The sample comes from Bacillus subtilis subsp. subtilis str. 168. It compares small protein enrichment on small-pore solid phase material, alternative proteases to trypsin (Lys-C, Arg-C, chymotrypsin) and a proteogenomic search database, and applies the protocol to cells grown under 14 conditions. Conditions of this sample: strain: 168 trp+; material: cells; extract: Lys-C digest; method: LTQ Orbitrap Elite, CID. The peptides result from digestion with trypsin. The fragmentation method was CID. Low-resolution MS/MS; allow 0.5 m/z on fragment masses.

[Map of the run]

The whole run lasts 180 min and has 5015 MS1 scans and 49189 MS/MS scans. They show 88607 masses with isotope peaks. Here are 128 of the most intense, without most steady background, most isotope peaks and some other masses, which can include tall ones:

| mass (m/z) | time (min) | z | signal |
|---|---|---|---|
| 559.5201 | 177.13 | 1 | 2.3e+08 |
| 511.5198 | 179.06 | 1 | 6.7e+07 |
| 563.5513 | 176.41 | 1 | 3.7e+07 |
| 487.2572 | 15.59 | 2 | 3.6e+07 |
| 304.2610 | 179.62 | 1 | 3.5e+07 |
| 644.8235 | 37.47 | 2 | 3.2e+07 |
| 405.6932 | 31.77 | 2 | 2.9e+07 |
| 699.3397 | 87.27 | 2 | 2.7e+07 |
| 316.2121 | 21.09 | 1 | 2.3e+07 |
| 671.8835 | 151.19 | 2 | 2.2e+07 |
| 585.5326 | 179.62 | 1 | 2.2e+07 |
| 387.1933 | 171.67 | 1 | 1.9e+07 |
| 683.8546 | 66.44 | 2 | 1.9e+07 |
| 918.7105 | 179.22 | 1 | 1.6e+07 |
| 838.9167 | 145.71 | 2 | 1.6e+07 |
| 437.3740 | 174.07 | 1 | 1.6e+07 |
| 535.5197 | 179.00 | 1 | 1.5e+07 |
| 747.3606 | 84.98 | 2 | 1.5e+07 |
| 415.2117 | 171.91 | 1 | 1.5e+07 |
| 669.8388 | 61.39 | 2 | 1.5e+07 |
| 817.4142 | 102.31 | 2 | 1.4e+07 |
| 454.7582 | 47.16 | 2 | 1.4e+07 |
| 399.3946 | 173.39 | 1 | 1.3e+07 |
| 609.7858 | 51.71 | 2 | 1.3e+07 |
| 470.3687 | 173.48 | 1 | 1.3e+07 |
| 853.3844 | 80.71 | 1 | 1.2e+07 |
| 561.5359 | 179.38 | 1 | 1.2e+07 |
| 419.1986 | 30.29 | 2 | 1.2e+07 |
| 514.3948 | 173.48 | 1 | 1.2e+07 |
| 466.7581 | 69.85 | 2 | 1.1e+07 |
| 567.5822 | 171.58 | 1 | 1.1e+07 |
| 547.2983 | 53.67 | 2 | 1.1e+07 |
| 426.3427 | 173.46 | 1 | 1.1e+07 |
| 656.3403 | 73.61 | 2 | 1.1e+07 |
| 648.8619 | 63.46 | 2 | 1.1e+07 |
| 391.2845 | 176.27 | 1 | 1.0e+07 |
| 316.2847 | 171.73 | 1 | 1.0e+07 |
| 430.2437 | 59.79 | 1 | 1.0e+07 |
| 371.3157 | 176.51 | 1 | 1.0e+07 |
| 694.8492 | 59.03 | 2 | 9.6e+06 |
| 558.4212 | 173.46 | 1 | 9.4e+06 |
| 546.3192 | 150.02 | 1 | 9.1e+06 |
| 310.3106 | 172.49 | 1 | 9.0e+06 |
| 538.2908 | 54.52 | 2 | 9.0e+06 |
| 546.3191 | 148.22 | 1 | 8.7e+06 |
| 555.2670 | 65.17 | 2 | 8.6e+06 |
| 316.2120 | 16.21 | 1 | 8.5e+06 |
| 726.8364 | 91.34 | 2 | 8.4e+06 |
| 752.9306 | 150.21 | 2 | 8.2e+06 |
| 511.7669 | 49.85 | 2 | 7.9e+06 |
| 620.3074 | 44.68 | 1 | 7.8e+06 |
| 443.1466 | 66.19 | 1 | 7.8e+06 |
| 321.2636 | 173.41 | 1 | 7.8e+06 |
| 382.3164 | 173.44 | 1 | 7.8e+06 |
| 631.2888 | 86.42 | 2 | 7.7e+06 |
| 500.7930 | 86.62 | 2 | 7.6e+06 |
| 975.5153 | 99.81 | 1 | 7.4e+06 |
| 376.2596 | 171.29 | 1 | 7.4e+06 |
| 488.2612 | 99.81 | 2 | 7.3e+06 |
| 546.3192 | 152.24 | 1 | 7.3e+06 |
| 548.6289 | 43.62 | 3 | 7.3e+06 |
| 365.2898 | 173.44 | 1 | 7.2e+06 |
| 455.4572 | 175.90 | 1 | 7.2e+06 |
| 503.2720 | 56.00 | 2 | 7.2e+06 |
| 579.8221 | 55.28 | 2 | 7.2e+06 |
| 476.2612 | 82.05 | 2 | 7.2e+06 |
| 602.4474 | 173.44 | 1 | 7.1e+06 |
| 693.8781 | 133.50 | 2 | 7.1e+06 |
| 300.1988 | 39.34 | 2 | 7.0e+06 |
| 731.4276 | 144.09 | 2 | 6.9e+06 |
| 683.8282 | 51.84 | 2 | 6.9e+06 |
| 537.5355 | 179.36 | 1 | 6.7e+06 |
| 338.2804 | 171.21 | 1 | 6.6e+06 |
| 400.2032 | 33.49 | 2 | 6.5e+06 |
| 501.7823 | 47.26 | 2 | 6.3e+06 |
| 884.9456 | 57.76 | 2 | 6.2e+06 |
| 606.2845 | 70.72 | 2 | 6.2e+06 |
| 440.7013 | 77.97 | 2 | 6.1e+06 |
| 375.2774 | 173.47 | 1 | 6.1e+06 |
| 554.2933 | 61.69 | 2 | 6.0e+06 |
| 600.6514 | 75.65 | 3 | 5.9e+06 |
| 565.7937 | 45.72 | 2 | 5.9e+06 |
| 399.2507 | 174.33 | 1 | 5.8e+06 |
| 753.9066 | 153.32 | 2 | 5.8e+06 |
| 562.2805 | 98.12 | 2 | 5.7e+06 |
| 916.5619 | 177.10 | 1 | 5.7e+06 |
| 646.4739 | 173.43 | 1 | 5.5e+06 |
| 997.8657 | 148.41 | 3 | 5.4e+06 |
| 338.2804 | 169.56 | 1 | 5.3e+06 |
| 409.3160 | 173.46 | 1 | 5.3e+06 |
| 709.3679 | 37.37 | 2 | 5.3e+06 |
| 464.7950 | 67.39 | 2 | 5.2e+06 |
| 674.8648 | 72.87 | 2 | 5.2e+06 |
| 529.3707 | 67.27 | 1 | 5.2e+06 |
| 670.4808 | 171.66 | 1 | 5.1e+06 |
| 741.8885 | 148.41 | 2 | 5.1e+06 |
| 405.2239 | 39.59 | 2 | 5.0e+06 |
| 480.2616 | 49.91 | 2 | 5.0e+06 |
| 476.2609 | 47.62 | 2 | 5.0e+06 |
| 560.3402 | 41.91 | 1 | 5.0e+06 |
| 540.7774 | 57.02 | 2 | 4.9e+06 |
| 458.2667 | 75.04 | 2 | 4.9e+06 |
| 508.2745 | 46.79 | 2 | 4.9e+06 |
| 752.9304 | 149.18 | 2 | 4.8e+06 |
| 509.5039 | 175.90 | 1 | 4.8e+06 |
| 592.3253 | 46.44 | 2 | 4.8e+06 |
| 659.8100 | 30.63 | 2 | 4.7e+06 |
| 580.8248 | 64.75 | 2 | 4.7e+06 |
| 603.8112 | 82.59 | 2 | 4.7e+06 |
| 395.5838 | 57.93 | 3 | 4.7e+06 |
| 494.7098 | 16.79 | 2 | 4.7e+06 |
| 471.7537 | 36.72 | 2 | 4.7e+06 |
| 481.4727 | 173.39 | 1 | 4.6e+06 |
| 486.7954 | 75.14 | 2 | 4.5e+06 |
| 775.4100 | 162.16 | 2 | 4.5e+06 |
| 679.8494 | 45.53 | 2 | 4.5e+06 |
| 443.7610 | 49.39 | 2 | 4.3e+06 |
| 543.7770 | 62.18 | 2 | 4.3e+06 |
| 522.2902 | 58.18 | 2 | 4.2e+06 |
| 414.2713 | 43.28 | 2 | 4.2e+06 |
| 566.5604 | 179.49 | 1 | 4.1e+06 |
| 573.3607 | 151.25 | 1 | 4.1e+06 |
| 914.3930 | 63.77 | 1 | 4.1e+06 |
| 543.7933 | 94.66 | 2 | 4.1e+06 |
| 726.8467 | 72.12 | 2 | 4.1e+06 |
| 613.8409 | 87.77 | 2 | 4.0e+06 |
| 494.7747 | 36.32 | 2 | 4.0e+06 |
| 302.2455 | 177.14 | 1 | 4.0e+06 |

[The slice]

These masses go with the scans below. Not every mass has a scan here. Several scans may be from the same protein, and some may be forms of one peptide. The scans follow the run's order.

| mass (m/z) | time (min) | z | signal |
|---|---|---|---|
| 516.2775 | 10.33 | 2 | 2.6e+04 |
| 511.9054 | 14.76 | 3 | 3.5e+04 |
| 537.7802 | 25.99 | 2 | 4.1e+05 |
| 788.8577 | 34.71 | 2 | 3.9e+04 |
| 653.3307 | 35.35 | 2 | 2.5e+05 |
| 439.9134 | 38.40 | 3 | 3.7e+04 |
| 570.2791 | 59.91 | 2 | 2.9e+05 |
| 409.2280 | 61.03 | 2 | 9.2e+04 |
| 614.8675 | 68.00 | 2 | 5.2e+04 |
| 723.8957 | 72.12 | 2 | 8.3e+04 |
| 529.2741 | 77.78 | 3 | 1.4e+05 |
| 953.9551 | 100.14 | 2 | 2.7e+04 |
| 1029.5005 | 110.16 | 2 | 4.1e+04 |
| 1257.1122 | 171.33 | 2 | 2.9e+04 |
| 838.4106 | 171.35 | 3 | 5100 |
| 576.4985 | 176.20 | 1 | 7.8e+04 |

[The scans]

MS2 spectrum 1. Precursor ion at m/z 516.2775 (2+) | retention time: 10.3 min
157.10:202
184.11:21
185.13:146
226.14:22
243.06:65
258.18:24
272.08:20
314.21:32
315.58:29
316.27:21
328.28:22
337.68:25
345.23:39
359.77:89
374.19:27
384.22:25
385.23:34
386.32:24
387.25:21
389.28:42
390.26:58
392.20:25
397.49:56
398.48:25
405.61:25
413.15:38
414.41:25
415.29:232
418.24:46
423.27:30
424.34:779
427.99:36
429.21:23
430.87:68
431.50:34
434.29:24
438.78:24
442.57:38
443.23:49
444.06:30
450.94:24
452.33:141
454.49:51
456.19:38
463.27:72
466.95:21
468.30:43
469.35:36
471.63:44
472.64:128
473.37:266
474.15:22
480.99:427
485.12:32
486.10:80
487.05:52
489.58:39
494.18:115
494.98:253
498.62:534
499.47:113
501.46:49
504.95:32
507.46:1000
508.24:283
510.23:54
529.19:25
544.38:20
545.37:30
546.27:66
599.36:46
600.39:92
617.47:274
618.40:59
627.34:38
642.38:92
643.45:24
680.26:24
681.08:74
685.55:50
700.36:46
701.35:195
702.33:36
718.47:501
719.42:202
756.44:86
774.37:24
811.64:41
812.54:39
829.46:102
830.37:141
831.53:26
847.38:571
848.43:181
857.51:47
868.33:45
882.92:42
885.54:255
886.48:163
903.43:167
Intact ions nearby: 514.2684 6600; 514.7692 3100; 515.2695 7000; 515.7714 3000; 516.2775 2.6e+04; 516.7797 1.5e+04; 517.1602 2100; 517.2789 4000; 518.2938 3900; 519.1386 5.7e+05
Putative peptide: ALETARNEK
Confidence: 0.99
Protein: Isoleucine--tRNA ligase (ileS, Q45477)
Peak annotations: y3 +NEK at 390.26, y5 +AR at 617.47, y6 +T at 718.47, y6(2+) at 359.77, y7 +E at 847.38, y7(2+) at 424.34, y8(2+) +L at 480.99, b2 +AL at 185.13, b3 +E at 314.21, b4 +T at 415.29, b6 +AR at 642.38, b7 +N at 756.44, b8 +E at 885.54, y2-18 at 258.18, y5-18 at 599.36, y5-17 at 600.39, y6-17 at 701.35, y7-18 at 829.46, y7-17 at 830.37, b5-18 at 468.30, a2 at 157.10, prec-18(2+) at 507.46, y5+i at 618.40, b6+i at 643.45, y6-17+i at 702.33, y6+i at 719.42, y7-17+i at 831.53, y7+i at 848.43, b8+i at 886.48

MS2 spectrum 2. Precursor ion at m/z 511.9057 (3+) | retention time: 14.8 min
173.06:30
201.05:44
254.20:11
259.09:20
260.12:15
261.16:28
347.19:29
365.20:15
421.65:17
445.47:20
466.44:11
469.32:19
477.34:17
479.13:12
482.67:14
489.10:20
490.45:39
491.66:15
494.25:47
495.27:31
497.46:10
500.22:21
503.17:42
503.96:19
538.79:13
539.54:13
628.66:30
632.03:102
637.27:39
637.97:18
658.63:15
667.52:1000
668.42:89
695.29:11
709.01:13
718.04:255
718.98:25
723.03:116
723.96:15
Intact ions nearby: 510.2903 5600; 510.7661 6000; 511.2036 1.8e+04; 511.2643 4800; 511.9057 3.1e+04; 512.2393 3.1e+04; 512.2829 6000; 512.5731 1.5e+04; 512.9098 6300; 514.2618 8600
Putative peptide: VTAGEVDKDDQDNK
Confidence: 0.99
Protein: Penicillin-binding protein 3 (pbpC, P42971)
Peak annotations: y2 +NK at 261.16, y11(2+) at 632.03, y12(2+) +A at 667.52, y13(2+) +T at 718.04, b2 +VT at 201.05, b12(2+) at 637.27, a2 at 173.06

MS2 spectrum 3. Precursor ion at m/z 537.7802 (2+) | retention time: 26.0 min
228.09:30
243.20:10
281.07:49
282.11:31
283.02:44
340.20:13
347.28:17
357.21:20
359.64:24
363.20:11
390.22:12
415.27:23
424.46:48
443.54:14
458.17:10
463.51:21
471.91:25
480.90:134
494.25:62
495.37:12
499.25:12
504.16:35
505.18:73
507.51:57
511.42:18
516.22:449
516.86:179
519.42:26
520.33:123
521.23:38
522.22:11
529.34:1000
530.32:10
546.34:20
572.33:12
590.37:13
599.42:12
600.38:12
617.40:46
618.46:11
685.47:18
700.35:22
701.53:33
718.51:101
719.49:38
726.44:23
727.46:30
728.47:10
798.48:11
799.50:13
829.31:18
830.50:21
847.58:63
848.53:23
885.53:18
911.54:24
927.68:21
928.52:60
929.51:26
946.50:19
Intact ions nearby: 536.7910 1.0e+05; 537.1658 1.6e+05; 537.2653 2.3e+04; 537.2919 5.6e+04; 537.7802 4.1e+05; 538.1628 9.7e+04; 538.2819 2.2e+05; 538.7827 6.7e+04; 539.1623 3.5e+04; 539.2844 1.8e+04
Relative to scan 1, the neutral mass is about 43.01 Da heavier. Recurring here: that scan's y5, y6, y7, y7(2+) and y8(2+). Moved by the same mass: scan 1's b2 to 228.09, b8 to 928.52.
Putative peptide: (carb)-ALETARNEK
Confidence: 0.85
Protein: Isoleucine--tRNA ligase (ileS, Q45477)
Peak annotations: y4 at 546.34, y5 +A at 617.40, y6 +T at 718.51, y7 +E at 847.58, y7(2+) at 424.46, y8(2+) +L at 480.90, b2 +(carb)-AL at 228.09, b8 at 928.52, y6-18 at 700.35, y7-17 at 830.50, b8-17 at 911.54, y5+i at 618.46, y6+i at 719.49, y7+i at 848.53, b8+i at 929.51

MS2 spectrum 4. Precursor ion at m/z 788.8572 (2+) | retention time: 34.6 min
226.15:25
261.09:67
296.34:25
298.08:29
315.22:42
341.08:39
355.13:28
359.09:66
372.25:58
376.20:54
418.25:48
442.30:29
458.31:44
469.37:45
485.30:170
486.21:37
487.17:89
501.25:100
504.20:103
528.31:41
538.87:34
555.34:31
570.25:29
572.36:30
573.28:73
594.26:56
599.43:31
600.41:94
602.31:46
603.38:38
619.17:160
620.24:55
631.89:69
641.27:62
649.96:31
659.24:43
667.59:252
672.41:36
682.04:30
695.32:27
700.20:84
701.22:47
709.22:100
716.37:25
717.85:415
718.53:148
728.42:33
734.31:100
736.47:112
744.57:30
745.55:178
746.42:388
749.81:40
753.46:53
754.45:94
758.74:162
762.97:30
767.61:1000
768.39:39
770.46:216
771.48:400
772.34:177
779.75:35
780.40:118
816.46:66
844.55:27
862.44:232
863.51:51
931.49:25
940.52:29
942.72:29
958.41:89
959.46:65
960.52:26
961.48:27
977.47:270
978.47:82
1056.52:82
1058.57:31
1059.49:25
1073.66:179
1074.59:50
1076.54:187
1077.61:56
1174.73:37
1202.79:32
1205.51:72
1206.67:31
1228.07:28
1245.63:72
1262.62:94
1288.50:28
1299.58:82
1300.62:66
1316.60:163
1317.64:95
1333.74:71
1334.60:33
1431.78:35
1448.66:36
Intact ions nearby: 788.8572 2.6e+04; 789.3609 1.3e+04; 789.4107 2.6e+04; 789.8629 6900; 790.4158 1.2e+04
Putative peptide: (carb)-VTAGEVDKDDQDNK
Confidence: 0.90
Protein: Penicillin-binding protein 3 (pbpC, P42971)
Peak annotations: y3 +DNK at 376.20, y4 +Q at 504.20, y5 +D at 619.17, y6 +D at 734.31, y7 +K at 862.44, y8 +D at 977.47, y9 +V at 1076.54, y10 +E at 1205.51, y11 +G at 1262.62, y12 +A at 1333.74, y12(2+) at 667.59, y13(2+) +T at 717.85, b3 +(carb)-VTA at 315.22, b4 +G at 372.25, b5 +E at 501.25, b6 +V at 600.41, b9 +DKD at 958.41, b12 +DQD at 1316.60, y4-17 at 487.17, y5-17 at 602.31, y9-18 at 1058.57, y11-17 at 1245.63, b2-18 at 226.15, b9-18 at 940.52, b10-17 at 1056.52, b12-17 at 1299.58, a6 at 572.36, y5+i at 620.24, y7+i at 863.51, y8+i at 978.47, y9+i at 1077.61, y10+i at 1206.67, b12-17+i at 1300.62, b12+i at 1317.64, y12+i at 1334.60

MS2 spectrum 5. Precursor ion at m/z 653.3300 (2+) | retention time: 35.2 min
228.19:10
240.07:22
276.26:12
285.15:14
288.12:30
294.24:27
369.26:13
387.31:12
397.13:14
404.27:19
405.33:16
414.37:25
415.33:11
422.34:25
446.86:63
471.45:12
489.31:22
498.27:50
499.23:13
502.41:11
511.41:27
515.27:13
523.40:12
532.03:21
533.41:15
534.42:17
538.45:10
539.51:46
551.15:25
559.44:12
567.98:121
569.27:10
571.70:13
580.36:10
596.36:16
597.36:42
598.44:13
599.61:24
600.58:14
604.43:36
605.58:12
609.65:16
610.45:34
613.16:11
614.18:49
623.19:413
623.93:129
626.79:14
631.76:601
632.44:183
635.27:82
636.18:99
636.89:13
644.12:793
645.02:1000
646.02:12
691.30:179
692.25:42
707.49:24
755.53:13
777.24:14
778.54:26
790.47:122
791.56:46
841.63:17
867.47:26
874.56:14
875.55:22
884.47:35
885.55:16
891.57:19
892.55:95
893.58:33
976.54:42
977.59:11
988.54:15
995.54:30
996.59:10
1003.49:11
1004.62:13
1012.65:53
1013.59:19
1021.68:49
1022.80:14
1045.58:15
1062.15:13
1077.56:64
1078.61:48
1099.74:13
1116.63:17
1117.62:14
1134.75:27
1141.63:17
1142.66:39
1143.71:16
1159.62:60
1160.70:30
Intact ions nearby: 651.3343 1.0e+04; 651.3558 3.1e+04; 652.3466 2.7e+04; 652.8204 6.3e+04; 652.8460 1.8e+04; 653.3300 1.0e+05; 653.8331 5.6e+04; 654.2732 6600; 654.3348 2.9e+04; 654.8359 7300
Putative peptide: (carb)-QIEGQREQFK
Confidence: 0.85
Protein: Isoleucine--tRNA ligase (ileS, Q45477)
Peak annotations: y2 +FK at 294.24, y3 +Q at 422.34, y5 +RE at 707.49, y7 +GQ at 892.55, y7(2+) at 446.86, y8 +E at 1021.68, y8(2+) at 511.41, y9 +I at 1134.75, y9(2+) at 567.98, b3 +(carb)-QIE at 414.37, b7 at 884.47, b8 +Q at 1012.65, b9 +F at 1159.62, y7-17 at 875.55, b7-17 at 867.47, b8-17 at 995.54, b9-17 at 1142.66, prec-18(2+) at 644.12, b7+i at 885.55, y7+i at 893.58, b8-17+i at 996.59, b8+i at 1013.59, y8+i at 1022.80, b9-17+i at 1143.71, b9+i at 1160.70

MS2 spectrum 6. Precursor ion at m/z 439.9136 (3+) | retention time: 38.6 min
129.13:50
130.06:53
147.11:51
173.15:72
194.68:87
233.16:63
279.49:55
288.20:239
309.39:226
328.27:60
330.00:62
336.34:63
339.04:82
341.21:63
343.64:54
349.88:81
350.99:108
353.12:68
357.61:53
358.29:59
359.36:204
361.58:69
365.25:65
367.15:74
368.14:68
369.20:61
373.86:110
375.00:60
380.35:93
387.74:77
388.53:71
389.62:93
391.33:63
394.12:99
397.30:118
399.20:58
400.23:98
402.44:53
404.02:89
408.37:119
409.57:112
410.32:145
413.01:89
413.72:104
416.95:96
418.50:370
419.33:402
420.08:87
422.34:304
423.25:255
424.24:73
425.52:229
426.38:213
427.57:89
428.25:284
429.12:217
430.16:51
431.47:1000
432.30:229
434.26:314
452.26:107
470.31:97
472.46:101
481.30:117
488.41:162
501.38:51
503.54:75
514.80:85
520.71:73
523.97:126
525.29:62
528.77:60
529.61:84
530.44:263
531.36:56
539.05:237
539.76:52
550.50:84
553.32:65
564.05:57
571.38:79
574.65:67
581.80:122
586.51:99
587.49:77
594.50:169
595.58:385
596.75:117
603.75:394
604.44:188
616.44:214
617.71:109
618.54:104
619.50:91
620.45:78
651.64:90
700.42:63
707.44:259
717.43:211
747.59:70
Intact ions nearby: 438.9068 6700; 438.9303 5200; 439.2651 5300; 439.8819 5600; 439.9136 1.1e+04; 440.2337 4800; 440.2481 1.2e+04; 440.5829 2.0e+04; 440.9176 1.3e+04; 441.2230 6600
Putative peptide: KLDLTEDDIKK
Confidence: 0.99
Protein: Penicillin-binding protein 3 (pbpC, P42971)
Peak annotations: y1 +K at 147.11, y8(2+) at 481.30, y9(2+) +D at 539.05, y10(2+) +L at 595.58, b4 at 470.31, b5 +T at 571.38, b6 +E at 700.42, b6(2+) at 350.99, b7(2+) +D at 408.37, b4-18 at 452.26, b10(2+) or y10-18(2+) at 586.51, prec-18(3+) at 434.26

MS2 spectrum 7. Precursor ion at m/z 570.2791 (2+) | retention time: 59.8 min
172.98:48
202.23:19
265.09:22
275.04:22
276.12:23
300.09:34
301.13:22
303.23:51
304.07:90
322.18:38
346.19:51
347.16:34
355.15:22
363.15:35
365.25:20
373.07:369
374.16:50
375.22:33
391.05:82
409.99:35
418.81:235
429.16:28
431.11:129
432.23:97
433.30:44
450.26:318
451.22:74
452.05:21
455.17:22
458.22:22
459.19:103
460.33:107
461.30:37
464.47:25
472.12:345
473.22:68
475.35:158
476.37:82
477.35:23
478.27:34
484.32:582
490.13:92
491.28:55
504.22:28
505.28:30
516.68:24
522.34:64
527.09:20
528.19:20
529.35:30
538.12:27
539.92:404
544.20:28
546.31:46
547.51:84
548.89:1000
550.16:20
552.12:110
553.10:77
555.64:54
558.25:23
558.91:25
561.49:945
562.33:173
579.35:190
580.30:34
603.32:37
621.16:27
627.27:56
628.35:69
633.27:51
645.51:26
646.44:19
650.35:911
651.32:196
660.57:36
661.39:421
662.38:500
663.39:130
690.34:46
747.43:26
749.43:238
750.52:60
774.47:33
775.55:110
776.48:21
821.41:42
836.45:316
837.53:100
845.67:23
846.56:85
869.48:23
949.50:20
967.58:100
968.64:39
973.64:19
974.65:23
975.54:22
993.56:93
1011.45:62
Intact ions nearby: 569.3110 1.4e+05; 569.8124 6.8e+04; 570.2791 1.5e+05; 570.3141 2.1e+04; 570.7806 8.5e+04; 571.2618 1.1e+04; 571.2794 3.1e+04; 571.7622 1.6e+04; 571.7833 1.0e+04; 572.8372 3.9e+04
Putative peptide: (carb)-EMSVAEFRK
Confidence: 0.90
Protein: Isoleucine--tRNA ligase (ileS, Q45477)
Peak annotations: y2 +RK at 303.23, y3 +F at 450.26, y4 +E at 579.35, y5 +A at 650.35, y6 +V at 749.43, y7 +S at 836.45, y7(2+) at 418.81, y8 +M at 967.58, y8(2+) at 484.32, b1 +(carb)-E at 172.98, b2 +M at 304.07, b3 +S at 391.05, b4 +V at 490.13, b6 +AE at 690.34, b8 +FR at 993.56, y8-18 at 949.50, y8-18(2+) at 475.35, b3-18 at 373.07, b4-18 at 472.12, a2 at 276.12, a3 at 363.15, prec-18(2+) at 561.49, y3+i at 451.22, b4-18+i at 473.22, y4+i at 580.30, y5+i at 651.32, y6+i at 750.52, y7+i at 837.53, y8+i at 968.64

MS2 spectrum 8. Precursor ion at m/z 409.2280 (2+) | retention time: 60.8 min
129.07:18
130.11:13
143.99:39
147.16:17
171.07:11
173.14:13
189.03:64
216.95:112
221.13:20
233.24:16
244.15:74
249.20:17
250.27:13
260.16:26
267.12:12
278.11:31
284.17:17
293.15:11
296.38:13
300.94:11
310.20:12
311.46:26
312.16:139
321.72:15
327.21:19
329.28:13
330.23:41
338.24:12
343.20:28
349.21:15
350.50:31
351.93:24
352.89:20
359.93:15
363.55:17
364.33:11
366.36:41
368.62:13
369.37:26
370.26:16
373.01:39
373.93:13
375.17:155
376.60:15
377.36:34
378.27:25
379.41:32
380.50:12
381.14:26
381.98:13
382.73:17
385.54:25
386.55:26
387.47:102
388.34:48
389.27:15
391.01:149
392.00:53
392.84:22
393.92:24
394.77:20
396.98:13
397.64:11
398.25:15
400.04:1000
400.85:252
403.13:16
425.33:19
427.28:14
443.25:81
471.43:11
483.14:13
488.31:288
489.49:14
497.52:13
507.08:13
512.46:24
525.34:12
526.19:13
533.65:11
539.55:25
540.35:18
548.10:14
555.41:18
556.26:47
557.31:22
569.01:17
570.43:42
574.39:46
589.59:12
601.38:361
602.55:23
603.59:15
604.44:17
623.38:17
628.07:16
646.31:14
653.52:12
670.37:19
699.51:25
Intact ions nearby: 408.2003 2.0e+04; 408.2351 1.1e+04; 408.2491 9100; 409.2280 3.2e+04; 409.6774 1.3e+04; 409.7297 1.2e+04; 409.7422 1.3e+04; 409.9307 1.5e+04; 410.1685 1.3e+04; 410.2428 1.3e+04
Putative peptide: DTLLMPK
Confidence: 0.99
Protein: Isoleucine--tRNA ligase (ileS, Q45477)
Peak annotations: y2 +PK at 244.15, y3 +M at 375.17, y4 +L at 488.31, y5 +L at 601.38, b2 +DT at 216.95, b3 +L at 330.23, b4 +L at 443.25, b5 +M at 574.39, b3-18 at 312.16, b5-18 at 556.26, a2 at 189.03, prec-18(2+) at 400.04, y4+i at 489.49, b5-18+i at 557.31, y5+i at 602.55

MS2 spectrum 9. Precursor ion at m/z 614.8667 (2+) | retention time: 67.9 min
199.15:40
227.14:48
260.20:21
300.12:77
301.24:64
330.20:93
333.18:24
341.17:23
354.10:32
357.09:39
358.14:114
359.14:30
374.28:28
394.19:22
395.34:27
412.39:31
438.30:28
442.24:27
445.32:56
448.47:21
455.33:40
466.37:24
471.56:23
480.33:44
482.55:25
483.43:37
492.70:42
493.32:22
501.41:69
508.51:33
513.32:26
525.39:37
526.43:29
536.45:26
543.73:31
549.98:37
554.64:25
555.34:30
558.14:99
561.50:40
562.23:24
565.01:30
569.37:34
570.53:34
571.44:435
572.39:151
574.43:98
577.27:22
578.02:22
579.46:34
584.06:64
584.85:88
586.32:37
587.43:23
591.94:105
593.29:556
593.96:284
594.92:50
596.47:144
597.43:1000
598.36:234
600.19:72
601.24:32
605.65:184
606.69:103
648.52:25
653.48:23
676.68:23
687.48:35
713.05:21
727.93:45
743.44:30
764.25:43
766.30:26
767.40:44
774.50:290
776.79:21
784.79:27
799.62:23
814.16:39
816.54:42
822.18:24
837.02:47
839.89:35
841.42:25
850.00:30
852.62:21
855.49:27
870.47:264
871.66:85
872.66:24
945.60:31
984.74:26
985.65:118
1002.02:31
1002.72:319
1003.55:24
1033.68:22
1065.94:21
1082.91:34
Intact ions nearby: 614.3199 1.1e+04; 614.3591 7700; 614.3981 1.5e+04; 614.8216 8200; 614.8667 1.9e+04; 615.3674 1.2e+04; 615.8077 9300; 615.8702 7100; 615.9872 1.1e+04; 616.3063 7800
Putative peptide: IIGK(carb)SLEANLK
Confidence: 0.90
Protein: Isoleucine--tRNA ligase (ileS, Q45477)
Peak annotations: y2 +LK at 260.20, y3 +N at 374.28, y4 +A at 445.32, y5 +E at 574.43, y6 +L at 687.48, y7 +S at 774.50, y8 +K(carb) at 945.60, y9 +G at 1002.72, b2 +II at 227.14, b4 +GK(carb) at 455.33, b8 at 855.49, y9-17 at 985.65, b4-17 at 438.30, b5-17 at 525.39, y9+i at 1003.55

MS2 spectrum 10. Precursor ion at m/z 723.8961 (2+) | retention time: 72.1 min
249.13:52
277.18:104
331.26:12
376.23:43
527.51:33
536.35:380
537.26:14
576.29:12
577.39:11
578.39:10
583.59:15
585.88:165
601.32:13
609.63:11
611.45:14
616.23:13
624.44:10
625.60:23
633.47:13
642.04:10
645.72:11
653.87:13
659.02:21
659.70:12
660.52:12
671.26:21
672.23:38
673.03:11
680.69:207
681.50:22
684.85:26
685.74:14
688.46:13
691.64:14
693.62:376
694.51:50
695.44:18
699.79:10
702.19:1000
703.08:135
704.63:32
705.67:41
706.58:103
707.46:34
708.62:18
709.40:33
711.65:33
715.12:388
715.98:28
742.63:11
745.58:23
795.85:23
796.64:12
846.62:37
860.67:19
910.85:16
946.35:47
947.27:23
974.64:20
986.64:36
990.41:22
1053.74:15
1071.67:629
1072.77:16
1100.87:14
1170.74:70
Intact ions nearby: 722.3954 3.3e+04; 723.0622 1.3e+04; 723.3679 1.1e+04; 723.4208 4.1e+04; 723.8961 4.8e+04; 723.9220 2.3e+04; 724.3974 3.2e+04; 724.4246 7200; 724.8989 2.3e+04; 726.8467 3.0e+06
Putative peptide: IYVPQTGEVIAEK
Confidence: 0.99
Protein: Penicillin-binding protein 3 (pbpC, P42971)
Peak annotations: y7 at 745.58, y8 +T at 846.62, y10 +PQ at 1071.67, y10(2+) at 536.35, y11 +V at 1170.74, y11(2+) at 585.88, b2 +IY at 277.18, b3 +V at 376.23, a2 at 249.13, prec-18(2+) at 715.12, y10+i at 1072.77

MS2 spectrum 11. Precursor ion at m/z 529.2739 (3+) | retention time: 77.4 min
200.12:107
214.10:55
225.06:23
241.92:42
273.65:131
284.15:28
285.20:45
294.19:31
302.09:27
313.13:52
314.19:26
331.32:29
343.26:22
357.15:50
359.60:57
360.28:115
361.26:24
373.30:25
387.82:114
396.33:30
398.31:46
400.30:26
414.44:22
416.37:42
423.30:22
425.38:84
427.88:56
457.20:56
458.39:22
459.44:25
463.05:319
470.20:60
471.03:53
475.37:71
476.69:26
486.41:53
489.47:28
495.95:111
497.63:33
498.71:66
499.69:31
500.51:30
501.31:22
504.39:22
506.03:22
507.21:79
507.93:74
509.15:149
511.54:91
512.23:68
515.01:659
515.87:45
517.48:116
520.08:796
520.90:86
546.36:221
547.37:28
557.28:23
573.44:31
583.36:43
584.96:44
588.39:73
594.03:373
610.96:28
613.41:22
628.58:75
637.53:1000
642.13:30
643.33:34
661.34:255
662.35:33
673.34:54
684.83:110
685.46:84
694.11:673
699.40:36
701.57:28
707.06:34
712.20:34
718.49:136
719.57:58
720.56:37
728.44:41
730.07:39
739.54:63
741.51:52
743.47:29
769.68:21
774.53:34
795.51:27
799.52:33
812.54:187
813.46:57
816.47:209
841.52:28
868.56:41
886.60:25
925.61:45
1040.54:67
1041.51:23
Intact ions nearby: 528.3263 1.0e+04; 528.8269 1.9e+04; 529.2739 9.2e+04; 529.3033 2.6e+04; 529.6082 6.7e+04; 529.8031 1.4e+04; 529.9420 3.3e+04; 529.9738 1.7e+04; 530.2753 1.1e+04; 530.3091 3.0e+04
Putative peptide: (carb)-GVLSHGFALDGEGRK
Confidence: 0.90
Protein: Isoleucine--tRNA ligase (ileS, Q45477)
Peak annotations: y3 +GRK at 360.28, y5 +GE at 546.36, y5(2+) at 273.65, y6 +D at 661.34, y7 +L at 774.53, y7(2+) at 387.82, y8(2+) +A at 423.30, y11(2+) +HGF at 594.03, y12(2+) +S at 637.53, y12(3+) at 425.38, y13(2+) +L at 694.11, y14(2+) +V at 743.47, y14(3+) at 495.95, b2 +(carb)-GV at 200.12, b3 +L at 313.13, b4 +S at 400.30, b8 at 812.54, b9 +L at 925.61, b10 +D at 1040.54, y6-18 at 643.33, y13-18(2+) at 684.83, y13(3+) or b9(2+) at 463.05, y3+i at 361.26, y5+i at 547.37, y6+i at 662.35, b8+i at 813.46, b10+i at 1041.51

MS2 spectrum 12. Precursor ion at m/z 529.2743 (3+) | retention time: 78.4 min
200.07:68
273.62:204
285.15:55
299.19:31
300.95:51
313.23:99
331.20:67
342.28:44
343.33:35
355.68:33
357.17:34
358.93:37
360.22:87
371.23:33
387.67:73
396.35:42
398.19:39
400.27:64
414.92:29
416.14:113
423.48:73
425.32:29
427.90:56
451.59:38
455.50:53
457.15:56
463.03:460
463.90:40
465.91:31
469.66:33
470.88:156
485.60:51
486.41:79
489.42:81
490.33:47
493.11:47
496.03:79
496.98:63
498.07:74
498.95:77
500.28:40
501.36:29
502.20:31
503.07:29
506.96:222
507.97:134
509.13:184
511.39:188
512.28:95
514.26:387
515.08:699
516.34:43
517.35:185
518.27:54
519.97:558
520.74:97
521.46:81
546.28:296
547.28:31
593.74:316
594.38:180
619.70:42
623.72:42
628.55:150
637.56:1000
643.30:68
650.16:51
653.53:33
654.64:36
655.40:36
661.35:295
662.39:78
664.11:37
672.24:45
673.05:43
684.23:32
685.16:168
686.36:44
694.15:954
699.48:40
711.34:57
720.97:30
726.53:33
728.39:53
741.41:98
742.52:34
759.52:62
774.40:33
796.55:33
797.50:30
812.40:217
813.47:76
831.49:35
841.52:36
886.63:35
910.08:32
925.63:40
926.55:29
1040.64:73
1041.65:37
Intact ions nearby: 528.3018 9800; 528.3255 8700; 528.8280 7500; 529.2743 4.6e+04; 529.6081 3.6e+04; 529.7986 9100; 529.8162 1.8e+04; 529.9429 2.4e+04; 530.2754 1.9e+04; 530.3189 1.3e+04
The same precursor as scan 11. Shared peaks include that scan's y3, y5, y5(2+), y6, y7, y11(2+), y12(2+) and y13(2+).
Putative peptide: (carb)-GVLSHGFALDGEGRK
Confidence: 0.85
Protein: Isoleucine--tRNA ligase (ileS, Q45477)
Peak annotations: y3 +GRK at 360.22, y4 +E at 489.42, y5 +G at 546.28, y5(2+) at 273.62, y6 +D at 661.35, y7 +L at 774.40, y11(2+) at 593.74, y12(2+) +S at 637.56, y13(2+) +L at 694.15, b2 +(carb)-GV at 200.07, b3 +L at 313.23, b4 +S at 400.27, b7 +HGF at 741.41, b7(2+) at 371.23, b8 +A at 812.40, b10 +LD at 1040.64, y3-18 at 342.28, y6-18 at 643.30, y12-18(2+) at 628.55, y13(3+) or b9(2+) at 463.03, y5+i at 547.28, y6+i at 662.39, b7+i at 742.52, b8+i at 813.47, b10+i at 1041.65

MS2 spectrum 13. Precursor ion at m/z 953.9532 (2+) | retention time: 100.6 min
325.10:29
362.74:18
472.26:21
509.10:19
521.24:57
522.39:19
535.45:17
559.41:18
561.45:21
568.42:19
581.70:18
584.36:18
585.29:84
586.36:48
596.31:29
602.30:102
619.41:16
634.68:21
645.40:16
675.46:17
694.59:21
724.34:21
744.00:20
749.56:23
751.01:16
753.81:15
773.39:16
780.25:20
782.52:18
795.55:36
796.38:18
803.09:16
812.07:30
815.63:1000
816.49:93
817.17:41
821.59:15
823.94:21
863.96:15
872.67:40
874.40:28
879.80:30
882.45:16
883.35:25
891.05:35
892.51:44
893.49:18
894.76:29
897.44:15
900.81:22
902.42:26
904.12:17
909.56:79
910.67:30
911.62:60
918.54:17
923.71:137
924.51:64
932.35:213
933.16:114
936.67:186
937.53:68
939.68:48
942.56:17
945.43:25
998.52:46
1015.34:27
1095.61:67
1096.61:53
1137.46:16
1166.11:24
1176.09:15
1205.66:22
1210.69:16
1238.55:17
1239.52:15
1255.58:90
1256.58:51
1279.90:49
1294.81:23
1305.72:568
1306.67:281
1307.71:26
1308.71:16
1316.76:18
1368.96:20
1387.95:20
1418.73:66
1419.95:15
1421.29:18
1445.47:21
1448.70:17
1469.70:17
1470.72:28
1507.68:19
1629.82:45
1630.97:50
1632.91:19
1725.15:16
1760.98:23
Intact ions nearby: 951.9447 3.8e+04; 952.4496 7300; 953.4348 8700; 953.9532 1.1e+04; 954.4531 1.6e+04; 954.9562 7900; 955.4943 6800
Putative peptide: YNPNLPLSVC(cam)MENVEK
Confidence: 0.99
Protein: Uncharacterized protein YpjQ (ypjQ, P54173)
Peak annotations: y6 at 749.56, y7 +C(cam) at 909.56, y9 +SV at 1095.61, y11 +PL at 1305.72, y14 +PNL at 1629.82, y14(2+) at 815.63, y15(2+) +N at 872.67, b5 at 602.30, b9 at 998.52, b15 at 1760.98, y7-17 at 892.51, b4-17 at 472.26, b5-17 at 585.29, b7-17 at 795.55, b7-17+i at 796.38, y7-17+i at 893.49, y7+i at 910.67, y9+i at 1096.61, y11+i at 1306.67, y14+i at 1630.97

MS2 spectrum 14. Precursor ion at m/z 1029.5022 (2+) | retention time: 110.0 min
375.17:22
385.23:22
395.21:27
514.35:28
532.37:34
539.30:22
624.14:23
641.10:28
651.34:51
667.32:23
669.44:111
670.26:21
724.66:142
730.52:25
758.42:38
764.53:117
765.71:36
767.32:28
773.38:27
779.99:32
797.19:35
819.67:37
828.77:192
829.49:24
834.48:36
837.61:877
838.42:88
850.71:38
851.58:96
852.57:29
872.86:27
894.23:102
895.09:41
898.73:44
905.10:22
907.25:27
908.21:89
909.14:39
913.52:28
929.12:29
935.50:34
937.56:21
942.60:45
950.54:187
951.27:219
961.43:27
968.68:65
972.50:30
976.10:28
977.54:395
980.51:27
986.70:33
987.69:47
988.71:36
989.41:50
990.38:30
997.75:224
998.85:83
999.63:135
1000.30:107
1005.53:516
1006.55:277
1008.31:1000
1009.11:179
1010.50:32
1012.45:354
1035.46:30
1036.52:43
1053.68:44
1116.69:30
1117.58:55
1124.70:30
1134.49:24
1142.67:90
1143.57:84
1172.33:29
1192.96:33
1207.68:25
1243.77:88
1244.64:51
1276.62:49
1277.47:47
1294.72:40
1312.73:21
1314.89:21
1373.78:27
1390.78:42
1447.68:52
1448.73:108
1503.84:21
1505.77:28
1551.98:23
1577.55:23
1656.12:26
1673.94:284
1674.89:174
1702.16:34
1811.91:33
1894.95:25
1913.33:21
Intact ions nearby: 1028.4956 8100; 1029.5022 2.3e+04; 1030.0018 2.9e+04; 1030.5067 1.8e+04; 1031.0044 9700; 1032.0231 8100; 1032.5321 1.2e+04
Putative peptide: (carb)-DLLPEGFTHPGSPNGTFTK
Confidence: 0.70
Protein: Isoleucine--tRNA ligase (ileS, Q45477), if the peptide is right
Peak annotations: y3 +FTK at 395.21, y6 +NGT at 667.32, y7 +P at 764.53, y8 +S at 851.58, y10 +PG at 1005.53, y11 +H at 1142.67, y12 +T at 1243.77, y13 +F at 1390.78, y14(2+) +G at 724.66, y16 +PE at 1673.94, y16(2+) at 837.61, y17(2+) +L at 894.23, y18(2+) +L at 950.54, b3 +(carb)-DLL at 385.23, b9 at 1053.68, b11 +PG at 1207.68, b12 +S at 1294.72, b14 +PN at 1505.77, y8-17 at 834.48, y10-18 at 987.69, y11-18 at 1124.70, y16-18(2+) at 828.77, b12-18 at 1276.62, b18-17 at 1894.95, y7+i at 765.71, y8+i at 852.57, y10-18+i at 988.71, y10+i at 1006.55, y12+i at 1244.64, b12-18+i at 1277.47, y16+i at 1674.89

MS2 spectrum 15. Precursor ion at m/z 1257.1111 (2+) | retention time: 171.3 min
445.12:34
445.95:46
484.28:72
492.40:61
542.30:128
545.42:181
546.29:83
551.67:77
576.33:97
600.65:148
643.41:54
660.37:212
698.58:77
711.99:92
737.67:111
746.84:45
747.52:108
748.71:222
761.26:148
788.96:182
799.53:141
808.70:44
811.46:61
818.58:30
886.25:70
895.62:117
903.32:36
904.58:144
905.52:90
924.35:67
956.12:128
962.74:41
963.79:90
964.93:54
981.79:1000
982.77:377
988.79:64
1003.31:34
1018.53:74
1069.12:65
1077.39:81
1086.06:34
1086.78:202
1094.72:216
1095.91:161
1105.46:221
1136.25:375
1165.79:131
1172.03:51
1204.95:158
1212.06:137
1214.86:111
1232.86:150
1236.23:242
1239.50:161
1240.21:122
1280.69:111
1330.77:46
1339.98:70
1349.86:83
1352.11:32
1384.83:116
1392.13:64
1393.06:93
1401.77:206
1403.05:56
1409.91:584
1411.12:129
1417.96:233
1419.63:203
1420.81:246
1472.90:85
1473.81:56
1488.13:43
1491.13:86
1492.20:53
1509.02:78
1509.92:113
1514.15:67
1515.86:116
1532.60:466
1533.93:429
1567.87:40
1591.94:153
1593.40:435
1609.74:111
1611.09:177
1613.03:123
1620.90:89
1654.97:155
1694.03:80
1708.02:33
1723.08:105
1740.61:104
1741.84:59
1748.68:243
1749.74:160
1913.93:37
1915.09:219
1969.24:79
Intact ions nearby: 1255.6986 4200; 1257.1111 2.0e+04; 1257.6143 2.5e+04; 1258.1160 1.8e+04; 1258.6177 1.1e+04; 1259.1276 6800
Putative peptide: (carb)-SISDVLDMTVEDALSFFENIPK
Confidence: 0.90
Protein: UvrABC system protein A (uvrA, O34863)
Peak annotations: y5 at 600.65, y6 +F at 747.52, y8 +SF at 981.79, y9 +L at 1094.72, y10 +A at 1165.79, y11 +D at 1280.69, y12 +E at 1409.91, y13 +V at 1509.02, y14 +T at 1609.74, y17 +LDM at 1969.24, b5 at 545.42, b8 +LDM at 904.58, b13 at 1419.63, b14 +L at 1532.60, b17 +SFF at 1913.93, b10-18 at 1086.78, b12-18 at 1330.77, b13-18 at 1401.77, y14-18 or a15 at 1591.94, b5+i at 546.29, b8+i at 905.52, y8+i at 982.77, y9+i at 1095.91

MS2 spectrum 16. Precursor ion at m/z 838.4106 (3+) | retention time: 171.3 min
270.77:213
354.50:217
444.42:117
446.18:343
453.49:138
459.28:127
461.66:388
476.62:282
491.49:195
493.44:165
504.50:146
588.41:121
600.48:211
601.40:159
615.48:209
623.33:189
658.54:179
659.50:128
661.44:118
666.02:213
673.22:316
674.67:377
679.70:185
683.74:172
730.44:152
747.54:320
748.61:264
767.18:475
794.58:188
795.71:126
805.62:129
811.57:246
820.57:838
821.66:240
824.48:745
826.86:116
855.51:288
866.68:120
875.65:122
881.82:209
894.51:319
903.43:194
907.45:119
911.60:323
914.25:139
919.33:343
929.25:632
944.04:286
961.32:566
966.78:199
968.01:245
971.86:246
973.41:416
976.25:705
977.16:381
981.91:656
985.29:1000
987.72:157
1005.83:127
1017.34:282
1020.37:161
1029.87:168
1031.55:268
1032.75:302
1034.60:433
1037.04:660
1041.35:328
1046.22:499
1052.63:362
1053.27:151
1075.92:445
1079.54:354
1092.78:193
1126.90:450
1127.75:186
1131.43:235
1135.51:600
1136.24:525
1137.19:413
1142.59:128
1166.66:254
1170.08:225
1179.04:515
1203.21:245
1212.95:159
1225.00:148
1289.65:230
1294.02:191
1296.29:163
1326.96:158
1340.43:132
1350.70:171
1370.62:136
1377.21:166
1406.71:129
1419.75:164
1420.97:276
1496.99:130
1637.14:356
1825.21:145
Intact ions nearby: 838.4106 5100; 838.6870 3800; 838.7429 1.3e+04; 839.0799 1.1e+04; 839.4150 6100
The same neutral mass as scan 15, in a different charge state and at about the same time. Shared peaks include that scan's b13, y5 and y6.
Putative peptide: (carb)-SISDVLDMTVEDALSFFENIPK
Confidence: 0.80
Protein: UvrABC system protein A (uvrA, O34863), if the peptide is right
Peak annotations: y5 at 600.48, y6 +F at 747.54, y7 +F at 894.51, y8(2+) +S at 491.49, y14(2+) at 805.62, y17(2+) +LDM at 985.29, y18(2+) +V at 1034.60, b4 at 446.18, b12(2+) at 674.67, b13 +A at 1419.75, b14(2+) +L at 767.18, y6-17 at 730.44, b12-18(2+) at 666.02, y20(2+) or b20(2+) at 1135.51

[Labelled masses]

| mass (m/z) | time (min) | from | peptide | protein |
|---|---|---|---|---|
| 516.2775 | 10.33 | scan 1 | ALETARNEK | ileS |
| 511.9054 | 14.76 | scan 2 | VTAGEVDKDDQDNK | pbpC |
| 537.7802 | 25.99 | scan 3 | (carb)-ALETARNEK | ileS |
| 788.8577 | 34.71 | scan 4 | (carb)-VTAGEVDKDDQDNK | pbpC |
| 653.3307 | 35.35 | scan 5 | (carb)-QIEGQREQFK | ileS |
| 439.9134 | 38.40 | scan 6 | KLDLTEDDIKK | pbpC |
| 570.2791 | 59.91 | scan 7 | (carb)-EMSVAEFRK | ileS |
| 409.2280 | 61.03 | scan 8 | DTLLMPK | ileS |
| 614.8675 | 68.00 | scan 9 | IIGK(carb)SLEANLK | ileS |
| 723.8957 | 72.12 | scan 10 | IYVPQTGEVIAEK | pbpC |
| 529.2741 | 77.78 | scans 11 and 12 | (carb)-GVLSHGFALDGEGRK | ileS |
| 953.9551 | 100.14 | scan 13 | YNPNLPLSVC(cam)MENVEK | ypjQ |
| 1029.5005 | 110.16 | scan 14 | (carb)-DLLPEGFTHPGSPNGTFTK (uncertain) | ileS, if the peptide is right |
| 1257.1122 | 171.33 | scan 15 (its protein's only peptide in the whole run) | (carb)-SISDVLDMTVEDALSFFENIPK | uvrA (rests on one peptide) |
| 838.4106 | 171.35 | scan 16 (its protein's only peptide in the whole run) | (carb)-SISDVLDMTVEDALSFFENIPK (uncertain) | uvrA, if the peptide is right (rests on one peptide) |
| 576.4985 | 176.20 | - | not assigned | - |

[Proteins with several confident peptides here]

- Scans 1, 3, 5, 7, 8, 9, 11 and 12: 6 peptides of Isoleucine--tRNA ligase (ileS, Q45477). These scans cover residues 5-11, 115-123, 132-141, 580-594 and 812-831 of its 921 residues. Scan 14 may belong here too.
- Scans 2, 4, 6 and 10: 3 peptides of Penicillin-binding protein 3 (pbpC, P42971). These scans cover residues 81-94, 200-210 and 311-323 of its 668 residues.